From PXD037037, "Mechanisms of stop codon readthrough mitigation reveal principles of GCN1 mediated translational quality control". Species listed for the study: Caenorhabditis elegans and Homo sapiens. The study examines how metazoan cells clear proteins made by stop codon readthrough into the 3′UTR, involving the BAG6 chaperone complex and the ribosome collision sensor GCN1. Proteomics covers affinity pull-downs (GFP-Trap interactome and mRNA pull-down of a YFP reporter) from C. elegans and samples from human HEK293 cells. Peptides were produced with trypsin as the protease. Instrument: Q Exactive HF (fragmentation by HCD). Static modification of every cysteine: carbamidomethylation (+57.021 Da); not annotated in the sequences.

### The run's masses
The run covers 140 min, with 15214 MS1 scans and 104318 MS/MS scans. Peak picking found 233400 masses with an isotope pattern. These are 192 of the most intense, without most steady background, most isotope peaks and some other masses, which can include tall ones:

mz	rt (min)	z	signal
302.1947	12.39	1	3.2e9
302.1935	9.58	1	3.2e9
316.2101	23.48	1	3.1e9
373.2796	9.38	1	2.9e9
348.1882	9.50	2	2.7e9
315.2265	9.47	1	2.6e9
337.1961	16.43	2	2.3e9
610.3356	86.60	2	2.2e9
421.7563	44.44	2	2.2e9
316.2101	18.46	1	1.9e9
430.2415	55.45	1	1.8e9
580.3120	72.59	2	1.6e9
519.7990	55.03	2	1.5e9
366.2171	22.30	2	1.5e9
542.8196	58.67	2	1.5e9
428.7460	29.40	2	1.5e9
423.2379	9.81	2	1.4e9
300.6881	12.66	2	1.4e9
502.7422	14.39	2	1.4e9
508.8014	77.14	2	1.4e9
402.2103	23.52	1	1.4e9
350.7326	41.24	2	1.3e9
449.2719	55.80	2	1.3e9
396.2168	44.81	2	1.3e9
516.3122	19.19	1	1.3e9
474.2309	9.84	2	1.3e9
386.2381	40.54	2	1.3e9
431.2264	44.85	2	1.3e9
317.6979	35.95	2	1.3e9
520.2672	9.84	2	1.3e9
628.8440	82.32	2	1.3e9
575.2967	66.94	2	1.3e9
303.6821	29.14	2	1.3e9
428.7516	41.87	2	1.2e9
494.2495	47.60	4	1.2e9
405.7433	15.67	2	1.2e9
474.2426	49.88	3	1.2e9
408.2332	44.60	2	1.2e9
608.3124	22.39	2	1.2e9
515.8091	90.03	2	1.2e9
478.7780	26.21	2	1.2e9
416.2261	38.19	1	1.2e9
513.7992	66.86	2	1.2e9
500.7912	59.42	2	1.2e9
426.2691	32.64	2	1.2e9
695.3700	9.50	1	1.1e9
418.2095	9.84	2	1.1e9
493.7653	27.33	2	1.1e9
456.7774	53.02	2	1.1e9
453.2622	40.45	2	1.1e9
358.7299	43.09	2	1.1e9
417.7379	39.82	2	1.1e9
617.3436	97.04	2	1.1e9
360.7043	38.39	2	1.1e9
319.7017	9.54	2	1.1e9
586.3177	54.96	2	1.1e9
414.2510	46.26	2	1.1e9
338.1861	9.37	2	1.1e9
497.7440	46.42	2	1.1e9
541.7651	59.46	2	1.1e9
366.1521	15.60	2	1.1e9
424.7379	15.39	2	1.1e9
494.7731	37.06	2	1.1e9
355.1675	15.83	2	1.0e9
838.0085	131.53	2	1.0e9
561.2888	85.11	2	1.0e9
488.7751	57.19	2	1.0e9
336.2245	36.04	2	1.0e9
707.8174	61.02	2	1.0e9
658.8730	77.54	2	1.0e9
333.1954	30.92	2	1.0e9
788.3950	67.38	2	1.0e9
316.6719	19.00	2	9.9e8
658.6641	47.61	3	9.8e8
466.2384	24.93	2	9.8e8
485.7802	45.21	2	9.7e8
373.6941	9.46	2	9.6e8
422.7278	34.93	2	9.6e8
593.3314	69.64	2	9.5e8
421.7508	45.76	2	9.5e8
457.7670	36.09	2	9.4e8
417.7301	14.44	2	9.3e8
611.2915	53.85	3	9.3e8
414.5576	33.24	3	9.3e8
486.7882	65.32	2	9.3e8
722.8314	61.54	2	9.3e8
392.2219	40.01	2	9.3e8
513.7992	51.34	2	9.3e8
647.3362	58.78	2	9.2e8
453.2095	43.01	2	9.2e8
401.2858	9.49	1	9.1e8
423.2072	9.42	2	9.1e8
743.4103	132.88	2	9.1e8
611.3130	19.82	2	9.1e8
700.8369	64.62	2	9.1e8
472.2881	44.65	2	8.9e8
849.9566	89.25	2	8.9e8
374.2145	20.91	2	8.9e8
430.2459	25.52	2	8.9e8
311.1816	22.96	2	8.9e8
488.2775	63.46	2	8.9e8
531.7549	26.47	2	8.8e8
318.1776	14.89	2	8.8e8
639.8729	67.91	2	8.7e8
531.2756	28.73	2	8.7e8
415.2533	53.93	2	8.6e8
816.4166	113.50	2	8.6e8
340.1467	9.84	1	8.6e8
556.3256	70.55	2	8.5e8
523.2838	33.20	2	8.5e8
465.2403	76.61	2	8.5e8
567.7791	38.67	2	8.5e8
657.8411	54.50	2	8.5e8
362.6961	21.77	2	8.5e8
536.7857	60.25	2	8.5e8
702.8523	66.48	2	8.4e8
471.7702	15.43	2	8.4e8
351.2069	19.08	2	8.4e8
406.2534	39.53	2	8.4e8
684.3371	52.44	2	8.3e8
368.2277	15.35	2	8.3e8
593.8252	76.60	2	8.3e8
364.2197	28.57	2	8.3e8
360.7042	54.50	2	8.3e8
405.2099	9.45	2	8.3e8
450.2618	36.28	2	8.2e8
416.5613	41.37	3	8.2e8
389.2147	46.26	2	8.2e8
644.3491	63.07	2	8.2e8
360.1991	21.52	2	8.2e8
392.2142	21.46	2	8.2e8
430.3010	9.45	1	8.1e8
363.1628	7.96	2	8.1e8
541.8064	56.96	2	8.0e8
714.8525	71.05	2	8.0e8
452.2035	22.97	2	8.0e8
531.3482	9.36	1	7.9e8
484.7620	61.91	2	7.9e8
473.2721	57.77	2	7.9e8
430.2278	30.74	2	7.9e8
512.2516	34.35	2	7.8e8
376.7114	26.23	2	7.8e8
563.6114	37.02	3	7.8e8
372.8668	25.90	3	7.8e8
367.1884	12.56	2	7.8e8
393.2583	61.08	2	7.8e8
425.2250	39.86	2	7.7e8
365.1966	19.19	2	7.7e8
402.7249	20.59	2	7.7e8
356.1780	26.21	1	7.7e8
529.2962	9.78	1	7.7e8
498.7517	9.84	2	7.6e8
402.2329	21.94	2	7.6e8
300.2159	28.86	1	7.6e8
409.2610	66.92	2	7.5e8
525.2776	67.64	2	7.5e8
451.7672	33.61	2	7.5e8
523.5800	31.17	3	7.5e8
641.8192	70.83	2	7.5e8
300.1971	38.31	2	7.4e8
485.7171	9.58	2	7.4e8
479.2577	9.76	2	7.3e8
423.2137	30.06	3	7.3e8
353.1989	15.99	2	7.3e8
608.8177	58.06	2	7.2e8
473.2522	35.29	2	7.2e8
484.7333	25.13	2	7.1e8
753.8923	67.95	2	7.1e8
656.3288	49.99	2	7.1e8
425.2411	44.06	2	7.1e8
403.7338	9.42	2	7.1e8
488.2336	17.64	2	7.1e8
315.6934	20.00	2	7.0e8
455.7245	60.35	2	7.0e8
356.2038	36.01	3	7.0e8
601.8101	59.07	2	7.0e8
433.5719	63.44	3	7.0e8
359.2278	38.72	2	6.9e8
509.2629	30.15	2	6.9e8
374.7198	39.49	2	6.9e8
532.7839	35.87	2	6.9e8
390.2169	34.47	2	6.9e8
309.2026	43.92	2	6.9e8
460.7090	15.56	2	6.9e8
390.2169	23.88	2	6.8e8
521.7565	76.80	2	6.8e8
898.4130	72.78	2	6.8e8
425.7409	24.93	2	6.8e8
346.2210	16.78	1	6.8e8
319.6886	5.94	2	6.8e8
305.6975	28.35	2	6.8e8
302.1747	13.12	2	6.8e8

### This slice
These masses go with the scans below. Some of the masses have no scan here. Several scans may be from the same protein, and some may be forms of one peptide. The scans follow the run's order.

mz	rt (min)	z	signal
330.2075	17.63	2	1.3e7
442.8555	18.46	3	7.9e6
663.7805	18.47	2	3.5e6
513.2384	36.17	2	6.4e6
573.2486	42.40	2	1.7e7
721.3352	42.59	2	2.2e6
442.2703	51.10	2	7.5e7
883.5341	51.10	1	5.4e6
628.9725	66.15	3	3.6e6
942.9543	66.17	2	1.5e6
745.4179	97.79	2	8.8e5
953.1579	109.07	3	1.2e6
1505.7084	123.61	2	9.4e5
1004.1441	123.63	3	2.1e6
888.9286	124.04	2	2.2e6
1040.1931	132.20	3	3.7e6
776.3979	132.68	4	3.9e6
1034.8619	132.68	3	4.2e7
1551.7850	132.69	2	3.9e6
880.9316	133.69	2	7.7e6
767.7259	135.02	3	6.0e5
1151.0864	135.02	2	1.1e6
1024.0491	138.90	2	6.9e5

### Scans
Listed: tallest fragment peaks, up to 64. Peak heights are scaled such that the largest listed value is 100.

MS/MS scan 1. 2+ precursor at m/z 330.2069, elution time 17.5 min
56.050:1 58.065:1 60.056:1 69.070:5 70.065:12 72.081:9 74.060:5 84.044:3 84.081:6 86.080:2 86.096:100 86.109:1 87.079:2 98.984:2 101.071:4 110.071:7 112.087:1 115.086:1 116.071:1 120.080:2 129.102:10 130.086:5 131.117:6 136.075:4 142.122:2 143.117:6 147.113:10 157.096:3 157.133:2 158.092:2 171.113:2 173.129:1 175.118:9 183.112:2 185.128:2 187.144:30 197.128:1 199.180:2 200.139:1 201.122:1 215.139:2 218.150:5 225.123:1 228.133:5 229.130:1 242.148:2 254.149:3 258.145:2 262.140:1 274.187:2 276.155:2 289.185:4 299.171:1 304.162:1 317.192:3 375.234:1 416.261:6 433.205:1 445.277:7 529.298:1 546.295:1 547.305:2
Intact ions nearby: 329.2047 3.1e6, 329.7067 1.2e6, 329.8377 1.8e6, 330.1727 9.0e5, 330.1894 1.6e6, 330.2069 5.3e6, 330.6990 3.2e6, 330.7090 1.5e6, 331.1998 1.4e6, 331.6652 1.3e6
Candidates: {"TIGVAAK": 0.85}
From: Heat shock protein 105 kDa (HSPH1, Q92598, Homo sapiens)
Fragment ions:
72.081,V immonium
74.060,a1
84.081,K-NH3 immonium
86.096,L/I immonium
129.102,y1-H2O
130.086,y1-NH3
143.117,int IG-CO
147.113,y1
157.096,int GV
171.113,int IG
187.144,a2
197.128,b2-H2O
200.139,y2-H2O
201.122,y2-NH3
215.139,b2
218.150,y2
228.133,int GVA
242.148,int VAA
254.149,b3-H2O
289.185,y3
299.171,int GVAA
445.277,y5

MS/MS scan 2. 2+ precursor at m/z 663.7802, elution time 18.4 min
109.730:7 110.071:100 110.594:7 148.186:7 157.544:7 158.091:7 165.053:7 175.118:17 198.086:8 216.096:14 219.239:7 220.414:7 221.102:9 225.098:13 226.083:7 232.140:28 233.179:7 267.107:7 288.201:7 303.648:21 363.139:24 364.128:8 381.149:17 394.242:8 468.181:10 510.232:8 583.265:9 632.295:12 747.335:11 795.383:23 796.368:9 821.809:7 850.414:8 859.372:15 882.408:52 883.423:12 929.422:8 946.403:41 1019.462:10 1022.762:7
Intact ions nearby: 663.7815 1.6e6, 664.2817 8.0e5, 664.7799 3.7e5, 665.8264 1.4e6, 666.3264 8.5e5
Candidates: {"NEHSYCTM[Oxidation]IR": 0.90}
From: Small ribosomal subunit protein mS39 (PTCD3, Q96EY7, Homo sapiens)
Fragment ions:
110.071,H immonium
158.091,y1-NH3
175.118,y1
216.096,a2
225.098,int HS
226.083,b2-H2O
267.107,int EH
288.201,y2
363.139,b3-H2O
381.149,b3
468.181,b4
859.372,y6
882.408,y7-CH4SO
946.403,y7
1019.462,y8-CH4SO

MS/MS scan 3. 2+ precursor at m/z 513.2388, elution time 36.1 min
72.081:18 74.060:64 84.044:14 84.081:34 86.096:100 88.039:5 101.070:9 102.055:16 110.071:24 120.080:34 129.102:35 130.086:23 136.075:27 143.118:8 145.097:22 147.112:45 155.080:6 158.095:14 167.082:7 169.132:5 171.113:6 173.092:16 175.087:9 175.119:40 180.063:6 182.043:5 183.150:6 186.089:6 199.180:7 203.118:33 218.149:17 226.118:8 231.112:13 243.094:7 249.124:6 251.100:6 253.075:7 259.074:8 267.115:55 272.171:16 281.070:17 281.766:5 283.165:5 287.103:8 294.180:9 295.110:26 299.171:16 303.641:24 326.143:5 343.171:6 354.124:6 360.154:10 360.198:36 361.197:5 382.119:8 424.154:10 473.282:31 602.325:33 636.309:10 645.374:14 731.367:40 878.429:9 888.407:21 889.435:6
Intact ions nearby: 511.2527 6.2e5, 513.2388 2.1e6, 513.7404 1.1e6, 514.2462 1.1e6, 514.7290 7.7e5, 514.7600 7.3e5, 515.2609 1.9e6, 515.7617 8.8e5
Candidates: {"M[Oxidation]FEELGQR": 0.99}
From: Heat shock protein 105 kDa (HSPH1, Q92598, Homo sapiens)
Fragment ions:
84.044,E-H2O immonium
86.096,L/I immonium
101.070,Q immonium
102.055,E immonium
120.080,F immonium
158.095,y1-NH3
175.119,y1
231.112,b2-CH4SO
267.115,a2
295.110,b2
299.171,int LGQ
343.171,y3-NH3
360.154,b3-CH4SO
360.198,y3
424.154,b3
473.282,y4
602.325,y5
731.367,y6
878.429,y7

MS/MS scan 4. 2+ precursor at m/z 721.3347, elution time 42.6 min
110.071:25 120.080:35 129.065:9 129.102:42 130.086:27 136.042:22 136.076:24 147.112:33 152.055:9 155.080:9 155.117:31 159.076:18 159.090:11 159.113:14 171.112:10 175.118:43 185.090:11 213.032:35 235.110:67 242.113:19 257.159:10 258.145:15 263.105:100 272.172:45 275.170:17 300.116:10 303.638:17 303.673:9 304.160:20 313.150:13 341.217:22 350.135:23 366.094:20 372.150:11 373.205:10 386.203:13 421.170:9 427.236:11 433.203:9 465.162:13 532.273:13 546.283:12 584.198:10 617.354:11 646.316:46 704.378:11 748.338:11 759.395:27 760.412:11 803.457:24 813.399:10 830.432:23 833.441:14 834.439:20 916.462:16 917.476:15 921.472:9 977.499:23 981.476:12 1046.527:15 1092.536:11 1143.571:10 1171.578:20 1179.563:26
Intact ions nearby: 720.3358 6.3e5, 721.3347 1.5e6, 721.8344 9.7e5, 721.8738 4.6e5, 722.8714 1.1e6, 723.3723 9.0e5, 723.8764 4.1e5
Candidates: {"VM[Dioxidation]SDFAINQEQK": 0.85}
From: Small ribosomal subunit protein mS39 (PTCD3, Q96EY7, Homo sapiens)
Fragment ions:
120.080,F immonium
129.102,y1-H2O
130.086,y1-NH3
147.112,y1
235.110,a2
257.159,y2-H2O
258.145,y2-NH3
263.105,b2
275.170,y2
350.135,b3
366.094,int M[Dioxidation]SD
372.150,int NQE
386.203,y3-H2O
421.170,int SDFA
465.162,b4
532.273,y4
646.316,y5
759.395,y6
813.399,y7-NH3
830.432,y7
977.499,y8
1092.536,y9
1179.563,y10

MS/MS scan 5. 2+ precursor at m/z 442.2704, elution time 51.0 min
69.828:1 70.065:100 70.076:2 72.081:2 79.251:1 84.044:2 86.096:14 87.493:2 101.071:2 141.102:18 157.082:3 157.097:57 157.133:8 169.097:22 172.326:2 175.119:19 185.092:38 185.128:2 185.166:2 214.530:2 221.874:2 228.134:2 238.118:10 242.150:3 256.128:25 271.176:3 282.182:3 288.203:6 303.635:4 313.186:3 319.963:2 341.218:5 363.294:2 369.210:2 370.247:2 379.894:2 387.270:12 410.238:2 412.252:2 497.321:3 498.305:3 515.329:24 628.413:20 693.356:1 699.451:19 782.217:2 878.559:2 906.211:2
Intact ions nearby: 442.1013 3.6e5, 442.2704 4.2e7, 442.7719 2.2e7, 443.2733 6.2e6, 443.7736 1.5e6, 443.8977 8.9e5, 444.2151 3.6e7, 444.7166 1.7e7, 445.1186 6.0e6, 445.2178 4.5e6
Candidates: {"SPALQVLR": 0.99}
From: Small ribosomal subunit protein mS39 (PTCD3, Q96EY7, Homo sapiens)
Fragment ions:
70.065,P immonium
72.081,V immonium
84.044,Q-NH3 immonium
86.096,L/I immonium
101.071,Q immonium
141.102,int PA-CO
157.097,a2
157.133,int AL-CO
169.097,int PA
175.119,y1
185.092,b2
185.128,int AL
228.134,a3
238.118,b3-H2O
242.150,int LQ
256.128,b3
271.176,y2-NH3
282.182,int PAL
288.203,y2
313.186,int ALQ
341.218,a4
369.210,b4
370.247,y3-NH3
387.270,y3
410.238,int PALQ
412.252,int ALQV
497.321,y4-H2O
498.305,y4-NH3
515.329,y4
628.413,y5
699.451,y6

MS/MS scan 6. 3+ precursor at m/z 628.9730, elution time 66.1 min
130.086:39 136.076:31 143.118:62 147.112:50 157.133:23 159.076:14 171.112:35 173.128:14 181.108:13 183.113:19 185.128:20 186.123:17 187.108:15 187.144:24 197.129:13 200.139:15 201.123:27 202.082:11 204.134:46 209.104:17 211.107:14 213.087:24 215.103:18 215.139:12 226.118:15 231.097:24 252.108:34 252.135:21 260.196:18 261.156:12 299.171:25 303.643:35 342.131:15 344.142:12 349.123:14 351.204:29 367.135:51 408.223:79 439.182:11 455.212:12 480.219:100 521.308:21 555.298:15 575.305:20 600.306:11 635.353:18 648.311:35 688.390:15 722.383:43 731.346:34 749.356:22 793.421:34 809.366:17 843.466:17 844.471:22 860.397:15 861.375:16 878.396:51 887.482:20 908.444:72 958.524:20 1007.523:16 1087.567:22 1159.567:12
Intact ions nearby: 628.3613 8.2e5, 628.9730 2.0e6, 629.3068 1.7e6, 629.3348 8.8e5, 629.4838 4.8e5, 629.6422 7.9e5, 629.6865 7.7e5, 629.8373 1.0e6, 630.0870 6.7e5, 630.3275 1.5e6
Candidates: {"NHDLPATEVDASNIGFGK": 0.99}
From: RNA-binding region-containing protein 3 (RNPC3, Q96LT9, Homo sapiens)
Fragment ions:
130.086,y1-NH3
147.112,y1
159.076,int AS
186.123,y2-H2O
187.108,y2-NH3
202.082,int SN
204.134,y2
213.087,int TE-H2O
215.103,int VD
231.097,int TE
252.108,b2
261.156,y5²⁺
344.142,int EVD
349.123,b3-H2O
351.204,y3
367.135,b3
408.223,y4
480.219,b4
521.308,y5
635.353,y6
648.311,b6
722.383,y7
731.346,b7-H2O
749.356,b7
793.421,y8
860.397,b8-H2O
861.375,b8-NH3
878.396,b8
908.444,y9
1007.523,y10
Further peaks fit a co-eluting peptide: AVEAAQLAEDLK/2 at m/z 629.33, with b2 171.112, y2 260.196, y5 575.305, y6 688.390, y8 887.482, y9 958.524, y10 1087.567

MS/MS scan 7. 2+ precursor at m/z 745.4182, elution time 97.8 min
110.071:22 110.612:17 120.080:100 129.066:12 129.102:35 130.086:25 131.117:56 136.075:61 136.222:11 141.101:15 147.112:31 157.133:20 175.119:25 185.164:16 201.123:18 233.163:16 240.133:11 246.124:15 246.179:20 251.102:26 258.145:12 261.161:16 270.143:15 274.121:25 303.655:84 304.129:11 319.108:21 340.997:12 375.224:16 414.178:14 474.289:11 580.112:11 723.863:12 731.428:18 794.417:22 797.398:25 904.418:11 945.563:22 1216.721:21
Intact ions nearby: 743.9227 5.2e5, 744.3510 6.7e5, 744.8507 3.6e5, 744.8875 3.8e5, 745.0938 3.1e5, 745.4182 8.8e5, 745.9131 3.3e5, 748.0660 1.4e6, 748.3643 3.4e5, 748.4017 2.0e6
Candidates: {"LCSALTLSGLVEVK": 0.99}
From: Anamorsin (CIAPIN1, Q6FI81, Homo sapiens)
Fragment ions:
129.102,y1-H2O
130.086,y1-NH3
147.112,y1
240.133,int LSG-H2O
246.124,a2
246.179,y2
258.145,int LSG
274.121,b2
319.108,int CSA
375.224,y3
414.178,b4-H2O
474.289,y4
731.428,y7
945.563,y9
1216.721,y12

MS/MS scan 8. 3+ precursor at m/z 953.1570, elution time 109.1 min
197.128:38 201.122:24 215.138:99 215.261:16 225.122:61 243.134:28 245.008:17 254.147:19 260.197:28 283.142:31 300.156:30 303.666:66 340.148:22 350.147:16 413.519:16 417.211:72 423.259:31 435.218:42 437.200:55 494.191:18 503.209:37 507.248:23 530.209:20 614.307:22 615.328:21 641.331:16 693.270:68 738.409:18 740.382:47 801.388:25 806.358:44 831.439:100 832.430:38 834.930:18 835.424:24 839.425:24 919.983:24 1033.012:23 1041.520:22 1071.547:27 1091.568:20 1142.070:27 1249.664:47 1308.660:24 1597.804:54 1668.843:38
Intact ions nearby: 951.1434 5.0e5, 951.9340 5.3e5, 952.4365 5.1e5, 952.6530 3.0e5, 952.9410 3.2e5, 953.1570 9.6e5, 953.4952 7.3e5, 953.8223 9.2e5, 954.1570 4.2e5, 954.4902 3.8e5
Candidates: {"ELGYLTVENGIAPNHGLTFPLNSCLK": 0.90}
From: RNA-binding region-containing protein 3 (RNPC3, Q96LT9, Homo sapiens)
Fragment ions:
215.138,a2
225.122,b2-H2O
243.134,b2
260.197,y2
283.142,int APN
300.156,b3
831.439,y7
834.930,y15²⁺
835.424,y15²⁺ 13C
919.983,y17²⁺
1033.012,y19-NH3²⁺
1041.520,y19²⁺
1249.664,y11
1597.804,y14
1668.843,y15

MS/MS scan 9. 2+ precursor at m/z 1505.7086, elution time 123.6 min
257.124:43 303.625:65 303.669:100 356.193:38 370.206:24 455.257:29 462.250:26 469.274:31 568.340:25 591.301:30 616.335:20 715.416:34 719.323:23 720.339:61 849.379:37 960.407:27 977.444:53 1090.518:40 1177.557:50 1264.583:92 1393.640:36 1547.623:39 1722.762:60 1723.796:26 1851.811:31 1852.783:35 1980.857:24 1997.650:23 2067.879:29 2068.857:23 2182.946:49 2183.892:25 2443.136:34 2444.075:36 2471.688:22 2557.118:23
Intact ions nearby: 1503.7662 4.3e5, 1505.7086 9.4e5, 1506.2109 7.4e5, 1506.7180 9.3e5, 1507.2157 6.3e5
Candidates: {"VVAGQIFLDSEESELESSIQEEEDSLK": 0.99}
From: Protein sel-1 homolog 1 (SEL1L, Q9UBV2, Homo sapiens)
Fragment ions:
257.124,int AGQ
356.193,int VAGQ
370.206,int AGQI
455.257,b5
462.250,y4
568.340,b6
591.301,y5
715.416,b7
720.339,y6
849.379,y7
960.407,y8-NH3
977.444,y8
1090.518,y9
1177.557,y10
1264.583,y11
1393.640,y12
1722.762,y15
1851.811,y16
1980.857,y17
2067.879,y18
2182.946,y19
2443.136,y21

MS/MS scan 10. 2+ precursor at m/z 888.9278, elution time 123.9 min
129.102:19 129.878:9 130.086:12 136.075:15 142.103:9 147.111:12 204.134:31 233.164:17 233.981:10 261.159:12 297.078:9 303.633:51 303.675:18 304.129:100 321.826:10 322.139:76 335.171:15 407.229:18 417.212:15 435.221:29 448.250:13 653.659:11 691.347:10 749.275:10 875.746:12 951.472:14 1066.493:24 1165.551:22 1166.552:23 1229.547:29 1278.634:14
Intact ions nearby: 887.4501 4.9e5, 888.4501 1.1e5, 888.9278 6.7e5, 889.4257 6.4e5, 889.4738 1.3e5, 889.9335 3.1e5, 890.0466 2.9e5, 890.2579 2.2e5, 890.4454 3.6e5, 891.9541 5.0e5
Candidates: {"SSFIIYDIM[Oxidation]NELMGK": 0.99}
From: Small ribosomal subunit protein mS39 (PTCD3, Q96EY7, Homo sapiens)
Fragment ions:
129.102,y1-H2O
130.086,y1-NH3
136.075,Y immonium
147.111,y1
204.134,y2
233.164,int FI-CO
261.159,int FI
304.129,b3-H2O
322.139,b3
335.171,y3
407.229,a4
417.212,b4-H2O
435.221,b4
448.250,y4
691.347,y6
951.472,y8
1066.493,y9
1165.551,y10-CH4SO
1166.552,y10-CH4SO 13C
1229.547,y10
1278.634,y11-CH4SO

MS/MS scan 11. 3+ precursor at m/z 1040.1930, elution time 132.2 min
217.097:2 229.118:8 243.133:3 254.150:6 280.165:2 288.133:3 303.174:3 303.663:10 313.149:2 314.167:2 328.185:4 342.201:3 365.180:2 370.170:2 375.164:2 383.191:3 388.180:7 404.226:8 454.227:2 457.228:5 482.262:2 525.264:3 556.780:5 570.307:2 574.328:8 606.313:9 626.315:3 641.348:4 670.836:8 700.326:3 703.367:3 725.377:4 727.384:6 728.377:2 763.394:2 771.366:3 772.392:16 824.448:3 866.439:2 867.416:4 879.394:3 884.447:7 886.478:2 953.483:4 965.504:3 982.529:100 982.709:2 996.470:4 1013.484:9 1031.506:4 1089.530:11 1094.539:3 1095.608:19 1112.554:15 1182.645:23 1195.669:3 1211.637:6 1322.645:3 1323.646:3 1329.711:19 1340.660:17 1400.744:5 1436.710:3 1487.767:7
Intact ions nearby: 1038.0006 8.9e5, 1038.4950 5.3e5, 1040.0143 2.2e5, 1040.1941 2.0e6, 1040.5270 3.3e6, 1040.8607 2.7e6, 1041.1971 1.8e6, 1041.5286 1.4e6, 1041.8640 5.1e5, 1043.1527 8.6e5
Candidates: {"VSNSPSQAIEVVELASAFSLP[Oxidation]ICEGLTQR": 0.70}
From: Small ribosomal subunit protein mS39 (PTCD3, Q96EY7, Homo sapiens), if the peptide is right
Fragment ions:
303.174,y2
313.149,int PSQ
328.185,int EVV
342.201,int IEV
370.170,b4-H2O
388.180,b4
404.226,y3
457.228,int EVVE
574.328,y5
626.315,int PSQAIE
700.326,b7
703.367,y6
771.366,b8
866.439,b9-H2O
867.416,b9-NH3
884.447,b9
996.470,b10-NH3
1013.484,b10
1089.530,y9
1094.539,b11-H2O
1112.554,b11
1211.637,b12
1322.645,b13-H2O
1323.646,b13-NH3
1340.660,b13
1436.710,y12

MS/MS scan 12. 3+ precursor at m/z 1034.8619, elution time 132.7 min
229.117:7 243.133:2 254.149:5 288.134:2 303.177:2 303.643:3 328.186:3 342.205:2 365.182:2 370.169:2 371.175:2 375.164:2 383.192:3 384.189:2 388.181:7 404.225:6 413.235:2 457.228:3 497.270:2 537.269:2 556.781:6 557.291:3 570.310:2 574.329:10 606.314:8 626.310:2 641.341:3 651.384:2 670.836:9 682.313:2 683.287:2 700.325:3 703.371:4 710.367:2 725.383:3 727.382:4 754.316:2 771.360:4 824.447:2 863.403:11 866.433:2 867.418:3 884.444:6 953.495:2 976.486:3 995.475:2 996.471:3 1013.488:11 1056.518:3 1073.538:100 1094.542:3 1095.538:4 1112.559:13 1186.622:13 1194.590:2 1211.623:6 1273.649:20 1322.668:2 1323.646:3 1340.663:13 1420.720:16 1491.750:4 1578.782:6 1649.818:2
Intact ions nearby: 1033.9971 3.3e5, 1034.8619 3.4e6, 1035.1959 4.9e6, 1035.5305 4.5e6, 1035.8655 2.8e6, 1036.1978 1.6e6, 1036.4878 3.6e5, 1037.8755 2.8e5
Candidates: {"VSNSPSQAIEVVELASAFSLPICEGLTQR": 0.99}
From: Small ribosomal subunit protein mS39 (PTCD3, Q96EY7, Homo sapiens)
Fragment ions:
229.117,int EV
243.133,int IE
303.177,y2
328.186,int EVV
370.169,b4-H2O
371.175,int PIC
384.189,int PSQA
388.181,b4
404.225,y3
413.235,int AIEV
457.228,int EVVE
497.270,int PSQAI
537.269,y9²⁺
574.329,y5
626.310,int PSQAIE
682.313,b7-H2O
700.325,b7
703.371,y6
771.360,b8
863.403,y7
866.433,b9-H2O
867.418,b9-NH3
884.444,b9
976.486,y8
995.475,b10-H2O
1013.488,b10
1056.518,y9-NH3
1073.538,y9
1094.542,b11-H2O
1095.538,b11-NH3
1112.559,b11
1186.622,y10
1194.590,b12-NH3
1211.623,b12
1273.649,y11
1323.646,b13-NH3
1340.663,b13
1420.720,y12
1491.750,y13
1578.782,y14
1649.818,y15

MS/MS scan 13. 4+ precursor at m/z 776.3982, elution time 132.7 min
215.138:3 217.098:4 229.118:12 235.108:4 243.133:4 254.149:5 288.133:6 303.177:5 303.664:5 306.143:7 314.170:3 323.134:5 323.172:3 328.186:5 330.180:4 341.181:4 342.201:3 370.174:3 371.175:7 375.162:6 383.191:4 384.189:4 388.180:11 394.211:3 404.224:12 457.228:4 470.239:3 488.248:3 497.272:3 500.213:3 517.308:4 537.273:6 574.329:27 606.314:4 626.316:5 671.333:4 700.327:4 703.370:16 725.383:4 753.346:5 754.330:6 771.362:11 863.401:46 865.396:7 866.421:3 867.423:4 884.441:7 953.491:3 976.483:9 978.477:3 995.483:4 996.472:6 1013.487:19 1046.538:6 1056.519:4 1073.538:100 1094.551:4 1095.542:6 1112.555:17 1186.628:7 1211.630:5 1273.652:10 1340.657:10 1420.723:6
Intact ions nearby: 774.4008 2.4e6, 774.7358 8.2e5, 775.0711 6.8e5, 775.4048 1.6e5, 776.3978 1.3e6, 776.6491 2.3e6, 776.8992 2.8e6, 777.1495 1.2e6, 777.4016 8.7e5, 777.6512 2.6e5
Same neutral mass as scan 12, at another charge and at about the same time. The peaks in common include scan 12's y6, y7, y8, y9, y9²⁺, y10, y11 and y12.
Candidates: {"VSNSPSQAIEVVELASAFSLPICEGLTQR": 0.99}
From: Small ribosomal subunit protein mS39 (PTCD3, Q96EY7, Homo sapiens)
Fragment ions:
215.138,int LT
217.098,int FS-H2O
229.118,int EV
235.108,int FS
243.133,int IE
288.133,int SAF-H2O
303.177,y2
306.143,int SAF
314.170,int AIE
328.186,int EVV
342.201,int IEV
370.174,b4-H2O
371.175,int PIC
384.189,int PSQA
388.180,b4
404.224,y3
457.228,int EVVE
497.272,int PSQAI
500.213,int PICE
517.308,y4
537.273,y9²⁺
574.329,y5
626.316,int PSQAIE
700.327,b7
703.370,y6
753.346,b8-H2O
754.330,b8-NH3
771.362,b8
863.401,y7
867.423,b9-NH3
884.441,b9
976.483,y8
995.483,b10-H2O
1013.487,b10
1056.519,y9-NH3
1073.538,y9
1094.551,b11-H2O
1112.555,b11
1186.628,y10
1211.630,b12
1273.652,y11
1340.657,b13
1420.723,y12

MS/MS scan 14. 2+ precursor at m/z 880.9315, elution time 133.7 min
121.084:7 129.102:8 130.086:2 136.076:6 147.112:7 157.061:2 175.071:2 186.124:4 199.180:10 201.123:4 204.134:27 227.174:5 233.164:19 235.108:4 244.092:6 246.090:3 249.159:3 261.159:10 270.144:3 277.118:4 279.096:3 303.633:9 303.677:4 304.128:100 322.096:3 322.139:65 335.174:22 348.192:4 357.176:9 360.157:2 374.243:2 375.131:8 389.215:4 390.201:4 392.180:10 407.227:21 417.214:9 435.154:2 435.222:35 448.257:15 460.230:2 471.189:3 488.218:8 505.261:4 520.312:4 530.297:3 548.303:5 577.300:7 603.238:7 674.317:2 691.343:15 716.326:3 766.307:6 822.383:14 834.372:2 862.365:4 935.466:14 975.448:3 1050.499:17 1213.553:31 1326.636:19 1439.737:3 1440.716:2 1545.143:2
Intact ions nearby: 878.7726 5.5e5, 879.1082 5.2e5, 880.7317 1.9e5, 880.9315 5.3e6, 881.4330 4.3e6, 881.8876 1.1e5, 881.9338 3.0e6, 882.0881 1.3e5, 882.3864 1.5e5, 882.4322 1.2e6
Against scan 10, the neutral mass is about 15.99 Da lighter. The peaks in common include that scan's b3, b4, y1, y2, y3, y4 and y6. Moved by the same mass: scan 10's y8 to 935.466, y9 to 1050.499, y10 to 1213.553.
Candidates: {"SSFIIYDIMNELMGK": 0.99}
From: Small ribosomal subunit protein mS39 (PTCD3, Q96EY7, Homo sapiens)
Fragment ions:
129.102,y1-H2O
130.086,y1-NH3
136.076,Y immonium
147.112,y1
157.061,b2-H2O
175.071,b2
186.124,y2-H2O
199.180,int II-CO
204.134,y2
227.174,int II
233.164,int FI-CO
235.108,int SF
244.092,int NE
246.090,int MN
261.159,int FI
279.096,int YD
304.128,b3-H2O
322.139,b3
335.174,y3
348.192,int SFI
357.176,int NEL
360.157,int DIM
374.243,int FII
375.131,int MNE
392.180,int IYD
407.227,a4
417.214,b4-H2O
435.222,b4
448.257,y4
488.218,int IMNE
505.261,int IIYD
520.312,a5
530.297,b5-H2O
548.303,b5
577.300,y5
674.317,y6-NH3
691.343,y6
822.383,y7
935.466,y8
1050.499,y9
1213.553,y10
1326.636,y11

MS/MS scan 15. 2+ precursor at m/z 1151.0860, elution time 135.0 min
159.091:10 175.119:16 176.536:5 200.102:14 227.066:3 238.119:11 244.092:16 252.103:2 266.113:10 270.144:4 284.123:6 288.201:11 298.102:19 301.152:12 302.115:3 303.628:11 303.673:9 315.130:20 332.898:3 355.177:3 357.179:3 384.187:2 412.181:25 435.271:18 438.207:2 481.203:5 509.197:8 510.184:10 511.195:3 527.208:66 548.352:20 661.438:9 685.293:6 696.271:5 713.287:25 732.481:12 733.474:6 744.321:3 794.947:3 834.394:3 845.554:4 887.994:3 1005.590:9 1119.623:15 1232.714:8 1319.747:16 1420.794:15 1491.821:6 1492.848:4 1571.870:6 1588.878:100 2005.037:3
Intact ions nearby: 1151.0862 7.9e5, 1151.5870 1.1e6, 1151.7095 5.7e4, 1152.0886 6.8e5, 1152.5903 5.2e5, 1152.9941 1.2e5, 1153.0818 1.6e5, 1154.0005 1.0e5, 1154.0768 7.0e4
Candidates: {"[Gln->pyro-Glu]-QTAQDWPATSLNCIAILFLR": 0.99}
From: Small ribosomal subunit protein mS39 (PTCD3, Q96EY7, Homo sapiens)
Fragment ions:
159.091,W immonium
175.119,y1
200.102,int AQ
244.092,int QD
266.113,b3-H2O
270.144,int PAT
284.123,b3
288.201,y2
301.152,int TAQ
302.115,int DW
315.130,int AQD
355.177,int WPA
384.187,a4
412.181,b4
435.271,y3
509.197,b5-H2O
510.184,b5-NH3
527.208,b5
548.352,y4
661.438,y5
685.293,a6
713.287,b6
732.481,y6
794.947,y14²⁺
845.554,y7
887.994,y15²⁺
1005.590,y8
1119.623,y9
1232.714,y10
1319.747,y11
1420.794,y12
1491.821,y13
1571.870,y14-NH3
1588.878,y14

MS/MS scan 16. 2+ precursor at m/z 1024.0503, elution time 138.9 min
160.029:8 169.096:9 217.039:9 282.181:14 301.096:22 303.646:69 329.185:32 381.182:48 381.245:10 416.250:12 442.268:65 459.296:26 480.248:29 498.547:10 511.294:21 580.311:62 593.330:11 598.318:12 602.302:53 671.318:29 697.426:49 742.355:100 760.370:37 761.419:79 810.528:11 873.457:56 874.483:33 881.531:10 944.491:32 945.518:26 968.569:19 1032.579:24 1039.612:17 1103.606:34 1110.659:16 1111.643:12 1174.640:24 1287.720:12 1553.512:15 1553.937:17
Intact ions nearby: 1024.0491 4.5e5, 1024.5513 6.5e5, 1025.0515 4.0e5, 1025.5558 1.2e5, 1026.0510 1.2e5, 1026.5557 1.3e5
Candidates: {"FHVFARSPALQVLREM[Oxidation]K with an M+2 precursor": 0.40}
From: Small ribosomal subunit protein mS39 (PTCD3, Q96EY7, Homo sapiens), if the peptide is right
Fragment ions:
602.302,b5
1032.579,y8
1103.606,y9
1287.720,y11

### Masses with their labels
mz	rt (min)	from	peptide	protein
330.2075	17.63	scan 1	TIGVAAK	HSPH1
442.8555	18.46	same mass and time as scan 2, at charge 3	NEHSYCTM[Oxidation]IR	PTCD3
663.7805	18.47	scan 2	NEHSYCTM[Oxidation]IR	PTCD3
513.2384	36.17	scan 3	M[Oxidation]FEELGQR	HSPH1
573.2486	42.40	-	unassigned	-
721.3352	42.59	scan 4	VM[Dioxidation]SDFAINQEQK	PTCD3
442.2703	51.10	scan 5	SPALQVLR	PTCD3
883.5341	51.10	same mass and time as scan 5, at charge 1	SPALQVLR	PTCD3
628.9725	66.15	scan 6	NHDLPATEVDASNIGFGK	RNPC3
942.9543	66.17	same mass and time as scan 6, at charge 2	NHDLPATEVDASNIGFGK	RNPC3
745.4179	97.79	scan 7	LCSALTLSGLVEVK	CIAPIN1
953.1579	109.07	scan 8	ELGYLTVENGIAPNHGLTFPLNSCLK	RNPC3
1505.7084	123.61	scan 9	VVAGQIFLDSEESELESSIQEEEDSLK	SEL1L
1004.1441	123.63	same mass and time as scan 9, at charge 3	VVAGQIFLDSEESELESSIQEEEDSLK	SEL1L
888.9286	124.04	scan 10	SSFIIYDIM[Oxidation]NELMGK	PTCD3
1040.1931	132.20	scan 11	VSNSPSQAIEVVELASAFSLP[Oxidation]ICEGLTQR (uncertain)	PTCD3, if the peptide is right
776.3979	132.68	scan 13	VSNSPSQAIEVVELASAFSLPICEGLTQR	PTCD3
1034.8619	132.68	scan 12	VSNSPSQAIEVVELASAFSLPICEGLTQR	PTCD3
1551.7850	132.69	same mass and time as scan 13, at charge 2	VSNSPSQAIEVVELASAFSLPICEGLTQR	PTCD3
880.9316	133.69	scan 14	SSFIIYDIMNELMGK	PTCD3
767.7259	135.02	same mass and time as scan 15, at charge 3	[Gln->pyro-Glu]-QTAQDWPATSLNCIAILFLR	PTCD3
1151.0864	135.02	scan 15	[Gln->pyro-Glu]-QTAQDWPATSLNCIAILFLR	PTCD3
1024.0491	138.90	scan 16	FHVFARSPALQVLREM[Oxidation]K with an M+2 precursor (only a guess)	PTCD3, if the peptide is right

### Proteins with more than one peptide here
- Scans 1 and 3: 2 peptides of Heat shock protein 105 kDa (HSPH1, Q92598, Homo sapiens). These scans cover residues 47-53 and 715-722 of its 858 residues.
- Scans 2, 4, 5, 10, 12, 13, 14 and 15: 6 peptides of Small ribosomal subunit protein mS39 (PTCD3, Q96EY7, Homo sapiens). These scans cover residues 255-264, 351-358, 389-403, 566-585 and 620-660 of its 689 residues. Scans 11 and 16 may belong here too.
- Scans 6 and 8: 2 peptides of RNA-binding region-containing protein 3 (RNPC3, Q96LT9, Homo sapiens). These scans cover residues 133-158 and 347-364 of its 517 residues.